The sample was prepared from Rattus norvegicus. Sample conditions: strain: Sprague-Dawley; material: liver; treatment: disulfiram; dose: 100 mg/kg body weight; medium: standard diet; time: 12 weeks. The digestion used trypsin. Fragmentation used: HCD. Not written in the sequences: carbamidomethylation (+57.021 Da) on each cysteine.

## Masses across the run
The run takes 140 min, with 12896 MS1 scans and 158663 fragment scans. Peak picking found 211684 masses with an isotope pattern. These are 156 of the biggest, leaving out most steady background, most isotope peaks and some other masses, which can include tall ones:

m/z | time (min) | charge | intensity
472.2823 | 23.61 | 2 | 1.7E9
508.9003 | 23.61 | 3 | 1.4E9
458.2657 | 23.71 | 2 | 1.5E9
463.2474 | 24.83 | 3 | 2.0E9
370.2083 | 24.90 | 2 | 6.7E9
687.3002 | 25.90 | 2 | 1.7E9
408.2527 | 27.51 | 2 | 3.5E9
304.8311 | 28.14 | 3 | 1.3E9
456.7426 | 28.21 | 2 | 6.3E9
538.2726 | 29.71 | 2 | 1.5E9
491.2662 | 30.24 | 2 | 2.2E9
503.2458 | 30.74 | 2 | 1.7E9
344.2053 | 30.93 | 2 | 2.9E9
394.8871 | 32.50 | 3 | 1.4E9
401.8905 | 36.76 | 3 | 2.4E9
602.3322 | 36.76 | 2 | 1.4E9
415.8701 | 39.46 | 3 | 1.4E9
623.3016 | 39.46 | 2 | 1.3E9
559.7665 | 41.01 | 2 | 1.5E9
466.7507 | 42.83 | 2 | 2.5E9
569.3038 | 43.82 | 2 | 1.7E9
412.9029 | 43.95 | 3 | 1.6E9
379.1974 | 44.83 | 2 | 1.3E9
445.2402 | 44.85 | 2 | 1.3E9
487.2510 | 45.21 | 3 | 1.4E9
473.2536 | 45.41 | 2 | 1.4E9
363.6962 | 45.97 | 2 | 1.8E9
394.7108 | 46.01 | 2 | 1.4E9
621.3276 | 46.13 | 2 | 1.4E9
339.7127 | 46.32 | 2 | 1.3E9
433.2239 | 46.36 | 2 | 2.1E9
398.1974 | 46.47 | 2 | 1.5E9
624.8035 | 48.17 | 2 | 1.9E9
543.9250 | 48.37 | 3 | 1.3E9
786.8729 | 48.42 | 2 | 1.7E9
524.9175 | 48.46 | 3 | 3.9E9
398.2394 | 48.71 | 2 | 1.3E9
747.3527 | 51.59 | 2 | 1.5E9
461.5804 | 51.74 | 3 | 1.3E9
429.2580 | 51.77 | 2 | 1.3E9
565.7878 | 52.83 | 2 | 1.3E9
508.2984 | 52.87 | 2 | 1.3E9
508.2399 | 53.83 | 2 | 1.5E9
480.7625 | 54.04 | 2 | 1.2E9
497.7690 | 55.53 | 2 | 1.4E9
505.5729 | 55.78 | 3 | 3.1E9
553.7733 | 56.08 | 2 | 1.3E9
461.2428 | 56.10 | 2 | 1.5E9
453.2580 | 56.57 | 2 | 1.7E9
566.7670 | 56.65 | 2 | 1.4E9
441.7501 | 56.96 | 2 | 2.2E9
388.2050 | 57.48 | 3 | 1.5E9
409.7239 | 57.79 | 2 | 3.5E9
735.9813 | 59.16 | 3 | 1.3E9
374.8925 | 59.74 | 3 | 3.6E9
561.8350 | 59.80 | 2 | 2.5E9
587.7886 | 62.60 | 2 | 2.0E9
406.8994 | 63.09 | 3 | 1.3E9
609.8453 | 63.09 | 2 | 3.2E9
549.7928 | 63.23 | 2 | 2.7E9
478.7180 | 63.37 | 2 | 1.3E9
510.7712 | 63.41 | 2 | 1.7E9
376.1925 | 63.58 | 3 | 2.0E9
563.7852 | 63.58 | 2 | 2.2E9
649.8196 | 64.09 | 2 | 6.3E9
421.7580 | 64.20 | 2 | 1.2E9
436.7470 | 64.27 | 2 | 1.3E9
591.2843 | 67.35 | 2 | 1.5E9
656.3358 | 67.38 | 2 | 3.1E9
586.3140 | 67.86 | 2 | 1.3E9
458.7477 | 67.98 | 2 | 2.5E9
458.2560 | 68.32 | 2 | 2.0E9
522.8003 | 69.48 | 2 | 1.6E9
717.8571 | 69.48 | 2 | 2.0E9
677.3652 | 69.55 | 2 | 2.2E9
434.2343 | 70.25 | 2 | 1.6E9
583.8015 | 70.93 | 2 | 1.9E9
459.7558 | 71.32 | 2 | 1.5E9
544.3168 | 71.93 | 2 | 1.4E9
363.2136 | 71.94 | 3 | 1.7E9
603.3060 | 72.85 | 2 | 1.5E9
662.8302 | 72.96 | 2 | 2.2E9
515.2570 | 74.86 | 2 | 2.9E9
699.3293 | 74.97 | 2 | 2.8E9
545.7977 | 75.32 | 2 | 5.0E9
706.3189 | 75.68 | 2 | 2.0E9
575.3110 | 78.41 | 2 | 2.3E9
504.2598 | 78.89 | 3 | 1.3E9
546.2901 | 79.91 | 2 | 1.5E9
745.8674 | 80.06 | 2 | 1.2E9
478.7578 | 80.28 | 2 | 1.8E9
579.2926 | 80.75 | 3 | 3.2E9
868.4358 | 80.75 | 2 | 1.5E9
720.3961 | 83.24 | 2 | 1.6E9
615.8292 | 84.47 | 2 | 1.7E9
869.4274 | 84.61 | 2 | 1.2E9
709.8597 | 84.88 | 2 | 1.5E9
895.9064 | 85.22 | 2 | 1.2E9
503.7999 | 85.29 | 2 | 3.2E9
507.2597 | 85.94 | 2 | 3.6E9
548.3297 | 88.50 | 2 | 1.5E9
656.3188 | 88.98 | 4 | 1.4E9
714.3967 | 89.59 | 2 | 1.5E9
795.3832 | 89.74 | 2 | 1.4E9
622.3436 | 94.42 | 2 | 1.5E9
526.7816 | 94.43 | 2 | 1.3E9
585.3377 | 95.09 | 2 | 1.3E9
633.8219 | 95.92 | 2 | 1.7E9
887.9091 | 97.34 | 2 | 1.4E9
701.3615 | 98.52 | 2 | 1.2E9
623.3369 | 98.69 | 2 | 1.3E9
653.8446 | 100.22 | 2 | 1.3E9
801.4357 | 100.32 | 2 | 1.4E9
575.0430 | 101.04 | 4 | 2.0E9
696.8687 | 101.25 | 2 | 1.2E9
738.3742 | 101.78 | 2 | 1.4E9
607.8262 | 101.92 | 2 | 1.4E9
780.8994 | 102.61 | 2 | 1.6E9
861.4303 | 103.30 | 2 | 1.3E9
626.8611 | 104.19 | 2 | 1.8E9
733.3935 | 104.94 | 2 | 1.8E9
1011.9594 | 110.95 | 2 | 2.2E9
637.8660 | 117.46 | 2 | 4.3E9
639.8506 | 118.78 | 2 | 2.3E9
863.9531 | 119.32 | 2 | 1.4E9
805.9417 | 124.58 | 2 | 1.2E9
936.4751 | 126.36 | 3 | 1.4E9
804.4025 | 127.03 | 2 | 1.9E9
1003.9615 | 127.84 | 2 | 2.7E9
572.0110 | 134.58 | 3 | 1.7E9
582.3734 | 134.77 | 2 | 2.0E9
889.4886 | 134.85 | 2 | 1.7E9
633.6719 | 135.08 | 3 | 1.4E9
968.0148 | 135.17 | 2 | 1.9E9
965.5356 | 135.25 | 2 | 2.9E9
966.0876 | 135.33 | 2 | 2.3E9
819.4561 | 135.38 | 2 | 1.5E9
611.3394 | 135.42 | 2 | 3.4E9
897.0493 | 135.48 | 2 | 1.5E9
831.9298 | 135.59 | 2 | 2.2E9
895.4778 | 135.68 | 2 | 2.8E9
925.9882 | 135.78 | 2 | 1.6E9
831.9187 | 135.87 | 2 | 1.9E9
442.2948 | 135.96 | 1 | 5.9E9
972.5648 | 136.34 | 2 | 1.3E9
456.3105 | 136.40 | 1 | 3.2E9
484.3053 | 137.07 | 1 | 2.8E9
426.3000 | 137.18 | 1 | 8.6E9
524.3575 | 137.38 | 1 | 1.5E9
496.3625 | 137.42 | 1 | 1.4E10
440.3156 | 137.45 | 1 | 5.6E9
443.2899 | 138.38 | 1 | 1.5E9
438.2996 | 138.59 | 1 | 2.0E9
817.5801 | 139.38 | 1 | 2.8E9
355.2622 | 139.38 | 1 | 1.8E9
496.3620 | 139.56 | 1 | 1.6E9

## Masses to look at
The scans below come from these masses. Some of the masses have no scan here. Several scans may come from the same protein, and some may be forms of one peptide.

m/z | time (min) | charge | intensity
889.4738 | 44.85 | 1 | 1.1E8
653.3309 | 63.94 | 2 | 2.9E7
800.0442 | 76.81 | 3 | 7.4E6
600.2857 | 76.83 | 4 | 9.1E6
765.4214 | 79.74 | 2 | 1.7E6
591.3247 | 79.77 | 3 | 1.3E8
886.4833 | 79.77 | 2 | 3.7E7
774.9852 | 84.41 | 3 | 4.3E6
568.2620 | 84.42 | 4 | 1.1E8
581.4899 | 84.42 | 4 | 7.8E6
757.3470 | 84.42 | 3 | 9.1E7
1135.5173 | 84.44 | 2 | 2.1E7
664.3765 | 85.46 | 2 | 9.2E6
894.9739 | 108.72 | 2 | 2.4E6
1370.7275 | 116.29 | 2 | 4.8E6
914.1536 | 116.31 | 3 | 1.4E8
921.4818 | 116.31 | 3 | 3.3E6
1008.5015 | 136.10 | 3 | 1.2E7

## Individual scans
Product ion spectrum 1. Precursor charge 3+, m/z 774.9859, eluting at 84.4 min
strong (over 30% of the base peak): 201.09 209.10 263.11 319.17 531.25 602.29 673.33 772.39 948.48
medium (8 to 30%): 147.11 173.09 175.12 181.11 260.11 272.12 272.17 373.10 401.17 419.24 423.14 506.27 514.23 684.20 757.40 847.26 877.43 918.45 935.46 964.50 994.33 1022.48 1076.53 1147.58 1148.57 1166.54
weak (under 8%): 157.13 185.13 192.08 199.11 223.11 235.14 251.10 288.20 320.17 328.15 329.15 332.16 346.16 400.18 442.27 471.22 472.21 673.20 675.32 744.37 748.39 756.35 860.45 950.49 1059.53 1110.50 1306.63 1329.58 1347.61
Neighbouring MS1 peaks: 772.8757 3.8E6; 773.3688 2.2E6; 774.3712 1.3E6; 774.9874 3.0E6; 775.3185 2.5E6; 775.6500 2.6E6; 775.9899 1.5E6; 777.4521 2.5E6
Interpreted peaks:
175.12 → y1 +R
319.17 → y3 +GS
531.25 → y5 +PD
602.29 → y6 +A
673.33 → y7 +A
772.39 → y8 +V
935.46 → y9 +Y
1022.48 → y10 +S
1166.54 → y12 +GS
209.10 → b2 +AH
346.16 → b3 +H
684.20 → b6 +D(fe)LG
847.26 → b7 +Y
994.33 → b8 +F
514.23 → y5-NH3
328.15 → b3-H2O
181.11 → a2
223.11 → internal SY-CO
251.10 → internal SY
Matches:
#1 AHHDLGYFYGSSYVAAPDGSR plus an iron(III) ion in place of three protons (+52.911 Da), site not determined, 0.90

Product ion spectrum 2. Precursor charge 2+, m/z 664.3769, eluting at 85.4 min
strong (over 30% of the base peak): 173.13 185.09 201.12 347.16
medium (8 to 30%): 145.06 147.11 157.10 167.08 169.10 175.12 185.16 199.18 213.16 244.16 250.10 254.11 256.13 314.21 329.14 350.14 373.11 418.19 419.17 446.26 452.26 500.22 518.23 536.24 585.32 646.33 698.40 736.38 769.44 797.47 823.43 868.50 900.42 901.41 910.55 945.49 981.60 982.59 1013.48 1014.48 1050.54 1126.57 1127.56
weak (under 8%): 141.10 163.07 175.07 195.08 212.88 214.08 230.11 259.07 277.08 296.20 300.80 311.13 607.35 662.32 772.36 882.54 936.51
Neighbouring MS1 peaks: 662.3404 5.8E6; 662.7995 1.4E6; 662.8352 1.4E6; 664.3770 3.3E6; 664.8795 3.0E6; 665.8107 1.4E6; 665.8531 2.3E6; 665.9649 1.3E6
Interpreted peaks:
163.07 → y2 +SG
250.10 → y3 +S
347.16 → y4 +P
418.19 → y5 +A
213.16 → b2 +IV
585.32 → b5 +KED
698.40 → b6 +L
797.47 → b7 +V
910.55 → b8 +L
981.60 → b9 +A
145.06 → y2-H2O
329.14 → y4-H2O
185.16 → a2
256.13 → internal APS
Matches:
#1 IVKEDLVLAPSSG, 0.99

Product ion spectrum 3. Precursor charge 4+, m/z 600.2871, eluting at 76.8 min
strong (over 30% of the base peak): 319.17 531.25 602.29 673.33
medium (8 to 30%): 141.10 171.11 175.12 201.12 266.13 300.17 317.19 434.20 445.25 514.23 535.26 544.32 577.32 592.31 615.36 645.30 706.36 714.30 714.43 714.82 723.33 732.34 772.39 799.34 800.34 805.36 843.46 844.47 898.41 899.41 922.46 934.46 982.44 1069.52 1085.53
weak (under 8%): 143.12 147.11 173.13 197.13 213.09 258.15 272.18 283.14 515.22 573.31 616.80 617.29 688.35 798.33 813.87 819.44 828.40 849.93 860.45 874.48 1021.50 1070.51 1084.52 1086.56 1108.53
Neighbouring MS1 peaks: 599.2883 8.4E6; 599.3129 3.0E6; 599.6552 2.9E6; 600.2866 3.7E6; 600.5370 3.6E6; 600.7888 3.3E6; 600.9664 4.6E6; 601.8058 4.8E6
Relative to scan 1, this peptide measures about 75.18 Da heavier. Recurring here: scan 1's y1, y3, y5, y6, y7 and y8. Moved by the same mass: scan 1's b7 to 922.46 (b8 here), b8 to 1069.52 (b9 here).
Interpreted peaks:
175.12 → y1 +R
319.17 → y3 +GS
434.20 → y4 +D
531.25 → y5 +P
266.13 → y5++
602.29 → y6 +A
673.33 → y7 +A
772.39 → y8 +V
922.46 → b8
1069.52 → b9 +F
535.26 → b9++
616.80 → b10++ +Y
645.30 → b11++ +G
732.34 → b13++ +SS
813.87 → b14++ +Y
514.23 → y5-NH3
723.33 → b13-H2O++
143.12 → internal LG-CO
171.11 → internal LG
213.09 → internal PD
Matches:
#1 KAHHDLGYFYGSSYVAAPDGSR, 0.99
Likely interfering peptide: VPNSGKEEIEVAVQAAR, 3+, precursor 599.65. Ions: b2 197.13, y3 317.19, y5 544.32, y6 615.36, y7 714.43

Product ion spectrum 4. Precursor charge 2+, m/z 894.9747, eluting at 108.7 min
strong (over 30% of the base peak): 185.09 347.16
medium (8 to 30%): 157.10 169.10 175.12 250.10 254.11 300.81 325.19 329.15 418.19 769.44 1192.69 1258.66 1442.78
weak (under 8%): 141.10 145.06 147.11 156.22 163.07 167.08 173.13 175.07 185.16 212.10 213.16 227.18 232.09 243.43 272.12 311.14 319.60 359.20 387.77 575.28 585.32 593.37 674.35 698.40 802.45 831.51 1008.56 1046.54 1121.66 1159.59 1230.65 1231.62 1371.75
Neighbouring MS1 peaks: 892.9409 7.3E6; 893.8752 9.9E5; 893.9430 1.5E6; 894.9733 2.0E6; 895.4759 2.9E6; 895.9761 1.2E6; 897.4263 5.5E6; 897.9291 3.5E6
Against scan 2, this peptide measures about 461.20 Da heavier. Shared peaks include scan 2's y2, y3, y4 and y5. Shifted by that mass: scan 2's b2 to 674.35 (b6 here), b6 to 1159.59 (b10 here), b7 to 1258.66 (b11 here), b8 to 1371.75 (b12 here), b9 to 1442.78 (b13 here).
Interpreted peaks:
163.07 → y2 +SG
250.10 → y3 +S
347.16 → y4 +P
418.19 → y5 +A
575.28 → b5
674.35 → b6 +V
802.45 → b7 +K
1159.59 → b10 +EDL
1258.66 → b11 +V
1371.75 → b12 +L
1442.78 → b13 +A
145.06 → y2-H2O
232.09 → y3-H2O
329.15 → y4-H2O
141.10 → internal AP-CO
157.10 → internal SP-CO
167.08 → internal SP-H2O
169.10 → internal AP
175.07 → internal SS
185.09 → internal SP
185.16 → internal IV-CO
212.10 → internal PN
213.16 → internal IV
254.11 → internal PSS-H2O
272.12 → internal PSS
325.19 → internal PNI
Matches:
#1 YSPNIVKEDLVLAPSSG, 0.99

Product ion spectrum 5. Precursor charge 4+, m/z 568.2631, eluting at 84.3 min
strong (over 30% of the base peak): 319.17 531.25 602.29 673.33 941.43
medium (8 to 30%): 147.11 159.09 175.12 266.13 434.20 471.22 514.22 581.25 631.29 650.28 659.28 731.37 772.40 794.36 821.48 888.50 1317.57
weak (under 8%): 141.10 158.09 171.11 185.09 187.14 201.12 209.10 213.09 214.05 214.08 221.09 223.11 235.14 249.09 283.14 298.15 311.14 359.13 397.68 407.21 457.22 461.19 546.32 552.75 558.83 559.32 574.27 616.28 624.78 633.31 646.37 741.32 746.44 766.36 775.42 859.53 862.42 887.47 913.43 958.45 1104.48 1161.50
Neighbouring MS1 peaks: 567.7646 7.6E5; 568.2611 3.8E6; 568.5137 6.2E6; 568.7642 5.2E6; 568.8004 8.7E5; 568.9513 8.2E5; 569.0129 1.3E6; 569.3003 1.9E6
Against scan 1, this peptide measures about 52.91 Da lighter. The peaks in common include scan 1's b2, y1, y3, y5, y6, y7 and y8. Shifted by that mass: that scan's b6 to 631.29, b7 to 794.36, b8 to 941.43.
Interpreted peaks:
175.12 → y1 +R
319.17 → y3 +GS
434.20 → y4 +D
531.25 → y5 +P
266.13 → y5++
602.29 → y6 +A
673.33 → y7 +A
772.40 → y8 +V
209.10 → b2 +AH
461.19 → b4 +HD
574.27 → b5 +L
631.29 → b6 +G
794.36 → b7 +Y
397.68 → b7++
941.43 → b8 +F
471.22 → b8++
1104.48 → b9 +Y
552.75 → b9++
581.25 → b10++ +G
624.78 → b11++ +S
158.09 → y1-NH3
514.22 → y5-NH3
1317.57 → b12-H2O
659.28 → b12-H2O++
766.36 → a7
913.43 → a8
171.11 → internal LG
185.09 → internal PD-CO
213.09 → internal PD
221.09 → internal GY
283.14 → internal YF-CO
311.14 → internal YF
Matches:
#1 AHHDLGYFYGSSYVAAPDGSR, 0.99

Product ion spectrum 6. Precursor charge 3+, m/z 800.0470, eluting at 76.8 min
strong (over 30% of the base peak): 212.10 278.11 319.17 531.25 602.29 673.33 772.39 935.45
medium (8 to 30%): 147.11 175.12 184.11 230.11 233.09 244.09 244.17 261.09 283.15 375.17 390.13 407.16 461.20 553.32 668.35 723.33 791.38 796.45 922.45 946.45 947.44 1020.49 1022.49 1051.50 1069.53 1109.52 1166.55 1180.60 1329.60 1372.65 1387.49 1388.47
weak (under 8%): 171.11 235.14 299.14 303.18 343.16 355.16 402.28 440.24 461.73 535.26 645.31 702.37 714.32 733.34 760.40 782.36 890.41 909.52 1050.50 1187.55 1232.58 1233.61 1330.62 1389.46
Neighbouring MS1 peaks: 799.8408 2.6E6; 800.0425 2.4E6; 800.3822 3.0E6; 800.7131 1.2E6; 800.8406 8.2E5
The same neutral mass as scan 3, at another charge and at about the same time. Recurring here: scan 3's b9++, b11++, y1, y3, y5, y6, y7 and y8.
Interpreted peaks:
175.12 → y1 +R
319.17 → y3 +GS
531.25 → y5 +PD
602.29 → y6 +A
673.33 → y7 +A
772.39 → y8 +V
935.45 → y9 +Y
1022.49 → y10 +S
1109.52 → y11 +S
1166.55 → y12 +G
1329.60 → y13 +Y
702.37 → b6
922.45 → b8 +GY
461.73 → b8++
1069.53 → b9 +F
535.26 → b9++
1232.58 → b10 +Y
645.31 → b11++ +G
1051.50 → b9-H2O
723.33 → b13-H2O++
890.41 → b16-NH3++
171.11 → internal LG
355.16 → internal AAPD
Matches:
#1 KAHHDLGYFYGSSYVAAPDGSR, 0.99

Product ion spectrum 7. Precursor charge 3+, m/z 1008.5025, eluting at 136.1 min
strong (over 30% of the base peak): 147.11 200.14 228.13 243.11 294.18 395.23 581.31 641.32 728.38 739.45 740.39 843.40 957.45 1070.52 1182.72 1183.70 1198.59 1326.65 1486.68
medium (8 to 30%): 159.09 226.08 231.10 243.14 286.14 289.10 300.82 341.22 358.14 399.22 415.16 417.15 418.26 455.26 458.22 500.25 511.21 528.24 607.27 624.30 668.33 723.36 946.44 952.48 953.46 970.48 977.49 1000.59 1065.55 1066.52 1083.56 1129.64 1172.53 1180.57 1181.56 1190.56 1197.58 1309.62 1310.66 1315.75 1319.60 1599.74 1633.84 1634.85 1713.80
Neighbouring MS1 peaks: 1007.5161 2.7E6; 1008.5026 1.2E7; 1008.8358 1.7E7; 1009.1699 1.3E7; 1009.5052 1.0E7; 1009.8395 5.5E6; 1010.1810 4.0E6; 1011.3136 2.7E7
Interpreted peaks:
147.11 → y1 +K
294.18 → y2 +F
395.23 → y3 +T
581.31 → y4 +W
728.38 → y5 +F
843.40 → y6 +D
957.45 → y7 +N
1070.52 → y8 +I
1198.59 → y9 +Q
1326.65 → y10 +Q
1486.68 → y11 +C
1713.80 → y13 +NL
243.11 → b2 +NQ
358.14 → b3 +D
415.16 → b4 +G
528.24 → b5 +L
641.32 → b6 +L
740.39 → b7 +V
970.48 → b9 +TE
1083.56 → b10 +L
1181.56 → y9-NH3
1309.62 → y10-NH3
226.08 → b2-NH3
511.21 → b5-NH3
624.30 → b6-NH3
723.36 → b7-NH3
952.48 → b9-H2O
953.46 → b9-NH3
1065.55 → b10-H2O
500.25 → a5
200.14 → internal LN-CO
228.13 → internal LN
231.10 → internal TE
243.14 → internal EL
286.14 → internal DGL
289.10 → internal CQ
341.22 → internal LNL
399.22 → internal DGLL
417.15 → internal CQQ
455.26 → internal LNLN
458.22 → internal TELN
159.09 → imm W
Matches:
#1 NQDGLLVTELNLNLCQQINDFWTFK, 0.99

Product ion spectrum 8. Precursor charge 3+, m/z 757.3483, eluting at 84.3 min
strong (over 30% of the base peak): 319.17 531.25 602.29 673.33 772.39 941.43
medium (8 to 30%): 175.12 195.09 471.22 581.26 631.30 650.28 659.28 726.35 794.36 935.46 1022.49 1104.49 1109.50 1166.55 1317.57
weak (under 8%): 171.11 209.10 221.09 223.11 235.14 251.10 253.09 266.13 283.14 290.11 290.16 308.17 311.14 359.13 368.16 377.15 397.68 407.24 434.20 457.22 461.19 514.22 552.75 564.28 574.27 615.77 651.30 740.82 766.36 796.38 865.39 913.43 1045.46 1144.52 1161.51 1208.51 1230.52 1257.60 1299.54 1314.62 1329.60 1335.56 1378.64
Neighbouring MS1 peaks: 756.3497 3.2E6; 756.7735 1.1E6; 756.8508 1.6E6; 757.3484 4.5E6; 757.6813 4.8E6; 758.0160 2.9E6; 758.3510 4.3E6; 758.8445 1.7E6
Same neutral mass as scan 5, in a different charge state and at about the same time. Shared peaks include scan 5's y1, y3, y4, y5, y5++, y6, y7 and y8.
Interpreted peaks:
175.12 → y1 +R
319.17 → y3 +GS
434.20 → y4 +D
531.25 → y5 +P
266.13 → y5++
602.29 → y6 +A
673.33 → y7 +A
772.39 → y8 +V
935.46 → y9 +Y
1022.49 → y10 +S
1166.55 → y12 +GS
1329.60 → y13 +Y
209.10 → b2 +AH
461.19 → b4 +HD
574.27 → b5 +L
631.30 → b6 +G
794.36 → b7 +Y
397.68 → b7++
941.43 → b8 +F
471.22 → b8++
1104.49 → b9 +Y
552.75 → b9++
1161.51 → b10 +G
581.26 → b10++
1335.56 → b12 +SS
514.22 → y5-NH3
1230.52 → b11-H2O
615.77 → b11-H2O++
1317.57 → b12-H2O
659.28 → b12-H2O++
740.82 → b13-H2O++
766.36 → a7
913.43 → a8
171.11 → internal LG
221.09 → internal GY
223.11 → internal SY-CO
251.10 → internal SY
253.09 → internal HD
283.14 → internal YF-CO
311.14 → internal YF
368.16 → internal GYF
Matches:
#1 AHHDLGYFYGSSYVAAPDGSR, 0.99

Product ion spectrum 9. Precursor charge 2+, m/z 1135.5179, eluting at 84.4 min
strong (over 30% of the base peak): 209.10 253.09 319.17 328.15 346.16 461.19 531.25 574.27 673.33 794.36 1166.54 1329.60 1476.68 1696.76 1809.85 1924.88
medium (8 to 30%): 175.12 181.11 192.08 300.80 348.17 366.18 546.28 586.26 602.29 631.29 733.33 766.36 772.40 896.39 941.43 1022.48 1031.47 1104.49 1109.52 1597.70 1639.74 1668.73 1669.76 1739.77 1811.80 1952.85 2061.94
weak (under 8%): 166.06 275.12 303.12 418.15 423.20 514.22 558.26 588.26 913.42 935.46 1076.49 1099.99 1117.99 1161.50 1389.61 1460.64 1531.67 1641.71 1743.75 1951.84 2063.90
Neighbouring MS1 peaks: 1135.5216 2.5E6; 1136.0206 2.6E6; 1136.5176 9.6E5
The same neutral mass as scan 8, at another charge and at about the same time. Shared peaks include scan 8's y5, y6, y7, y8, y9, y10, y12 and y13.
Interpreted peaks:
175.12 → y1 +R
319.17 → y3 +GS
531.25 → y5 +PD
602.29 → y6 +A
673.33 → y7 +A
772.40 → y8 +V
935.46 → y9 +Y
1022.48 → y10 +S
1109.52 → y11 +S
1166.54 → y12 +G
1329.60 → y13 +Y
1476.68 → y14 +F
1639.74 → y15 +Y
1696.76 → y16 +G
1809.85 → y17 +L
1924.88 → y18 +D
2061.94 → y19 +H
1031.47 → y19++
1099.99 → y20++ +H
209.10 → b2 +AH
346.16 → b3 +H
461.19 → b4 +D
574.27 → b5 +L
631.29 → b6 +G
794.36 → b7 +Y
941.43 → b8 +F
1104.49 → b9 +Y
1161.50 → b10 +G
1597.70 → b14
1668.73 → b15 +A
1739.77 → b16 +A
1951.84 → b18 +PD
514.22 → y5-NH3
328.15 → b3-H2O
181.11 → a2
546.28 → a5
766.36 → a7
1076.49 → a9
253.09 → internal HD
275.12 → internal HH
366.18 → internal HDL
423.20 → internal HDLG
1952.85 → b18 isotope
Matches:
#1 AHHDLGYFYGSSYVAAPDGSR, 0.99

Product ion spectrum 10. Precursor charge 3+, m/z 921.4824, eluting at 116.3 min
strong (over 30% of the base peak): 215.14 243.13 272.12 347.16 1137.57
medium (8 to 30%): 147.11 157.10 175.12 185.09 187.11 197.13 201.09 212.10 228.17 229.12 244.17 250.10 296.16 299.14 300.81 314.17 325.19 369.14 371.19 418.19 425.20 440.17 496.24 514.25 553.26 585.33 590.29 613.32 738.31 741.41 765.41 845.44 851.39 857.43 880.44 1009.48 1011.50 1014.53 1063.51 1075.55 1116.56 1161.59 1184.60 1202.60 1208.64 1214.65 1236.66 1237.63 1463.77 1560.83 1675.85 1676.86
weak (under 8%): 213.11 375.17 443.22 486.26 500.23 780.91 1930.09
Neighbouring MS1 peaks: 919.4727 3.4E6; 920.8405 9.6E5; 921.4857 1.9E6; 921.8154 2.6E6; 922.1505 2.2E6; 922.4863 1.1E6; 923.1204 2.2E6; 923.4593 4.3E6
Interpreted peaks: none made
Matches: unassigned

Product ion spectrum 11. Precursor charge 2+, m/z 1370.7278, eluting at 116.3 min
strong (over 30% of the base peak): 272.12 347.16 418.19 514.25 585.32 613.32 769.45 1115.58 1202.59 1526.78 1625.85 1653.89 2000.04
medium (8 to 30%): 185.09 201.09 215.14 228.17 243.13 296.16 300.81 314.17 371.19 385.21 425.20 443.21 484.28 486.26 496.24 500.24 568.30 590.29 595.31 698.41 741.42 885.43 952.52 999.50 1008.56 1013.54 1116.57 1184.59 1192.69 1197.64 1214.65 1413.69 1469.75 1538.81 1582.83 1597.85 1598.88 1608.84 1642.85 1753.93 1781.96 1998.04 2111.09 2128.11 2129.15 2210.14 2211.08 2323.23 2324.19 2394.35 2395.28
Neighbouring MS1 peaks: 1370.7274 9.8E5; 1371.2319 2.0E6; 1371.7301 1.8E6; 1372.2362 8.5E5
Relative to scan 4, the neutral mass is about 951.51 Da heavier. Recurring here: scan 4's y4 and y5. Shifted by that mass: that scan's b5 to 1526.78 (b14 here), b6 to 1625.85 (b15 here), b7 to 1753.93 (b16 here), b10 to 2111.09 (b19 here), b11 to 2210.14 (b20 here).
Interpreted peaks:
347.16 → y4
418.19 → y5 +A
1214.65 → y12
1538.81 → y15 +PNI
2000.04 → y19
2128.11 → y20 +K
243.13 → b2 +EL
314.17 → b3 +A
443.21 → b4 +E
514.25 → b5 +A
613.32 → b6 +V
741.42 → b7 +K
952.52 → b9 +PN
1115.58 → b10 +Y
1202.59 → b11 +S
1413.69 → b13 +PN
1526.78 → b14 +I
1625.85 → b15 +V
1753.93 → b16 +K
1998.04 → b18 +ED
999.50 → b18++
2111.09 → b19 +L
2210.14 → b20 +V
2323.23 → b21 +L
1197.64 → b22++ +A
296.16 → b3-H2O
425.20 → b4-H2O
496.24 → b5-H2O
595.31 → b6-H2O
1184.59 → b11-H2O
1608.84 → b15-NH3
215.14 → a2
486.26 → a5
585.32 → a6
1597.85 → a15
185.09 → internal SP
201.09 → internal AE
228.17 → internal VK
272.12 → internal AEA
371.19 → internal AEAV
385.21 → internal LAEA
Matches:
#1 ELAEAVKPNYSPNIVKEDLVLAPSSG, 0.99

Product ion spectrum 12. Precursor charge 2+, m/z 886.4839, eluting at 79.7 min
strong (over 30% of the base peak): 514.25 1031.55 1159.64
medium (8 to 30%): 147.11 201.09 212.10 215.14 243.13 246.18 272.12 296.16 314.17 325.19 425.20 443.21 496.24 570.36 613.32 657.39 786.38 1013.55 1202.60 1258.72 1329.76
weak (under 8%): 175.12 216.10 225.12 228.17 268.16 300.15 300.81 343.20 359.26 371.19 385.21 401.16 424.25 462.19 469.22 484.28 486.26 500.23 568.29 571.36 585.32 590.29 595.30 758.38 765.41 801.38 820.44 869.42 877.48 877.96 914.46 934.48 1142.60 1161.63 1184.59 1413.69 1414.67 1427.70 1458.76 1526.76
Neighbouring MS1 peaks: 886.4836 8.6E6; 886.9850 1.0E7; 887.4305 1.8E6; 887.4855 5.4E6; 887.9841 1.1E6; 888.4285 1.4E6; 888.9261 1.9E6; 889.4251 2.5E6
Relative to scan 11, the neutral mass is about 968.49 Da lighter. The peaks in common include scan 11's b2, b3, b4, b5, b6, b11, b13 and b14. Moved by the same mass: that scan's y19 to 1031.55 (y9 here), y20 to 1159.64 (y10 here).
Interpreted peaks:
147.11 → y1 +K
246.18 → y2 +V
359.26 → y3 +I
570.36 → y5 +PN
657.39 → y6 +S
1031.55 → y9 +PNY
1159.64 → y10 +K
1258.72 → y11 +V
1329.76 → y12 +A
765.41 → y14++ +AE
243.13 → b2 +EL
314.17 → b3 +A
443.21 → b4 +E
514.25 → b5 +A
613.32 → b6 +V
1202.60 → b11
1413.69 → b13 +PN
1526.76 → b14 +I
228.17 → y2-H2O
1013.55 → y9-H2O
225.12 → b2-H2O
296.16 → b3-H2O
425.20 → b4-H2O
496.24 → b5-H2O
595.30 → b6-H2O
1184.59 → b11-H2O
215.14 → a2
486.26 → a5
585.32 → a6
877.48 → precursor-H2O++
877.96 → precursor-NH3++
201.09 → internal AE
212.10 → internal PN
272.12 → internal AEA
300.15 → internal EAV
325.19 → internal PNI
371.19 → internal AEAV
385.21 → internal LAEA
424.25 → internal PNIV
462.19 → internal PNYS
Matches:
#1 ELAEAVKPNYSPNIVK, 0.99

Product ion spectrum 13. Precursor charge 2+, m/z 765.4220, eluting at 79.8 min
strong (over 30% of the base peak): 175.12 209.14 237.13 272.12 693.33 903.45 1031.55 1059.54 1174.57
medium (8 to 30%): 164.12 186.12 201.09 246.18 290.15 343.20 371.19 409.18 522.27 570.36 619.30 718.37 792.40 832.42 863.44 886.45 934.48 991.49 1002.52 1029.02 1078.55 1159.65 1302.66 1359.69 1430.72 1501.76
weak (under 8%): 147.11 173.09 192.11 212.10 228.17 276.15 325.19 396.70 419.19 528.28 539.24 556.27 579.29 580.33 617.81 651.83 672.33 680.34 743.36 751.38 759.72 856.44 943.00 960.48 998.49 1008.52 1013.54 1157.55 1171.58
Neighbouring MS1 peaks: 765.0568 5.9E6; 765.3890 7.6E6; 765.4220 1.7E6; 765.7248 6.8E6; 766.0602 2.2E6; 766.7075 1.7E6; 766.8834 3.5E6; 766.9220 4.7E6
Against scan 12, this peptide measures about 242.12 Da lighter. The two peak together, so the shorter may have broken off the longer in the ion source. Shared peaks include scan 12's y1, y2, y5, y9 and y10. Moved by the same mass: scan 12's b4 to 201.09 (b2 here), b5 to 272.12 (b3 here), b6 to 371.19 (b4 here), b11 to 960.48 (b9 here), b13 to 1171.58 (b11 here).
Interpreted peaks:
147.11 → y1 +K
246.18 → y2 +V
570.36 → y5 +PNI
1031.55 → y9
1159.65 → y10 +K
580.33 → y10++
201.09 → b2 +AE
272.12 → b3 +A
371.19 → b4 +V
960.48 → b9
1171.58 → b11 +PN
228.17 → y2-H2O
1013.54 → y9-H2O
173.09 → a2
343.20 → a4
325.19 → internal PNI
Matches:
#1 AEAVKPNYSPNIVK, 0.99

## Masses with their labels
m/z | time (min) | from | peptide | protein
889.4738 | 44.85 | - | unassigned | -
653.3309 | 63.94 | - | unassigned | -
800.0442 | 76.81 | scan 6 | KAHHDLGYFYGSSYVAAPDGSR | Upb1
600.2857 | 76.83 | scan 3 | KAHHDLGYFYGSSYVAAPDGSR | Upb1
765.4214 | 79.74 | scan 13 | AEAVKPNYSPNIVK | Upb1
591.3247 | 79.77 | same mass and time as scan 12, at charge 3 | ELAEAVKPNYSPNIVK | Upb1
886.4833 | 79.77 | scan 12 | ELAEAVKPNYSPNIVK | Upb1
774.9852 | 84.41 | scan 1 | AHHDLGYFYGSSYVAAPDGSR, carrying an iron(III) ion in place of three protons (+52.911 Da) at an undetermined site | Upb1
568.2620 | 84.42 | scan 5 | AHHDLGYFYGSSYVAAPDGSR | Upb1
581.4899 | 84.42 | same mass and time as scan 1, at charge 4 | AHHDLGYFYGSSYVAAPDGSR, carrying an iron(III) ion in place of three protons (+52.911 Da) at an undetermined site | Upb1
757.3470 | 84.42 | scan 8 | AHHDLGYFYGSSYVAAPDGSR | Upb1
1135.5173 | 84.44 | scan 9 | AHHDLGYFYGSSYVAAPDGSR | Upb1
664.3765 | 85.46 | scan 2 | IVKEDLVLAPSSG | Upb1
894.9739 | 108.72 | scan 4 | YSPNIVKEDLVLAPSSG | Upb1
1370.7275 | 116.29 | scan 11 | ELAEAVKPNYSPNIVKEDLVLAPSSG | Upb1
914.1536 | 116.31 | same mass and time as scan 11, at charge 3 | ELAEAVKPNYSPNIVKEDLVLAPSSG | Upb1
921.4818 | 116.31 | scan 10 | unassigned | -
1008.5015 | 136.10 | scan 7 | NQDGLLVTELNLNLCQQINDFWTFK | Upb1

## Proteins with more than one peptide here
- Scans 1, 2, 3, 4, 5, 6, 7, 8, 9, 11, 12 and 13: 8 peptides of Beta-ureidopropionase (Upb1, Q03248). These scans cover residues 305-326, 333-357 and 368-393 of its 393 residues.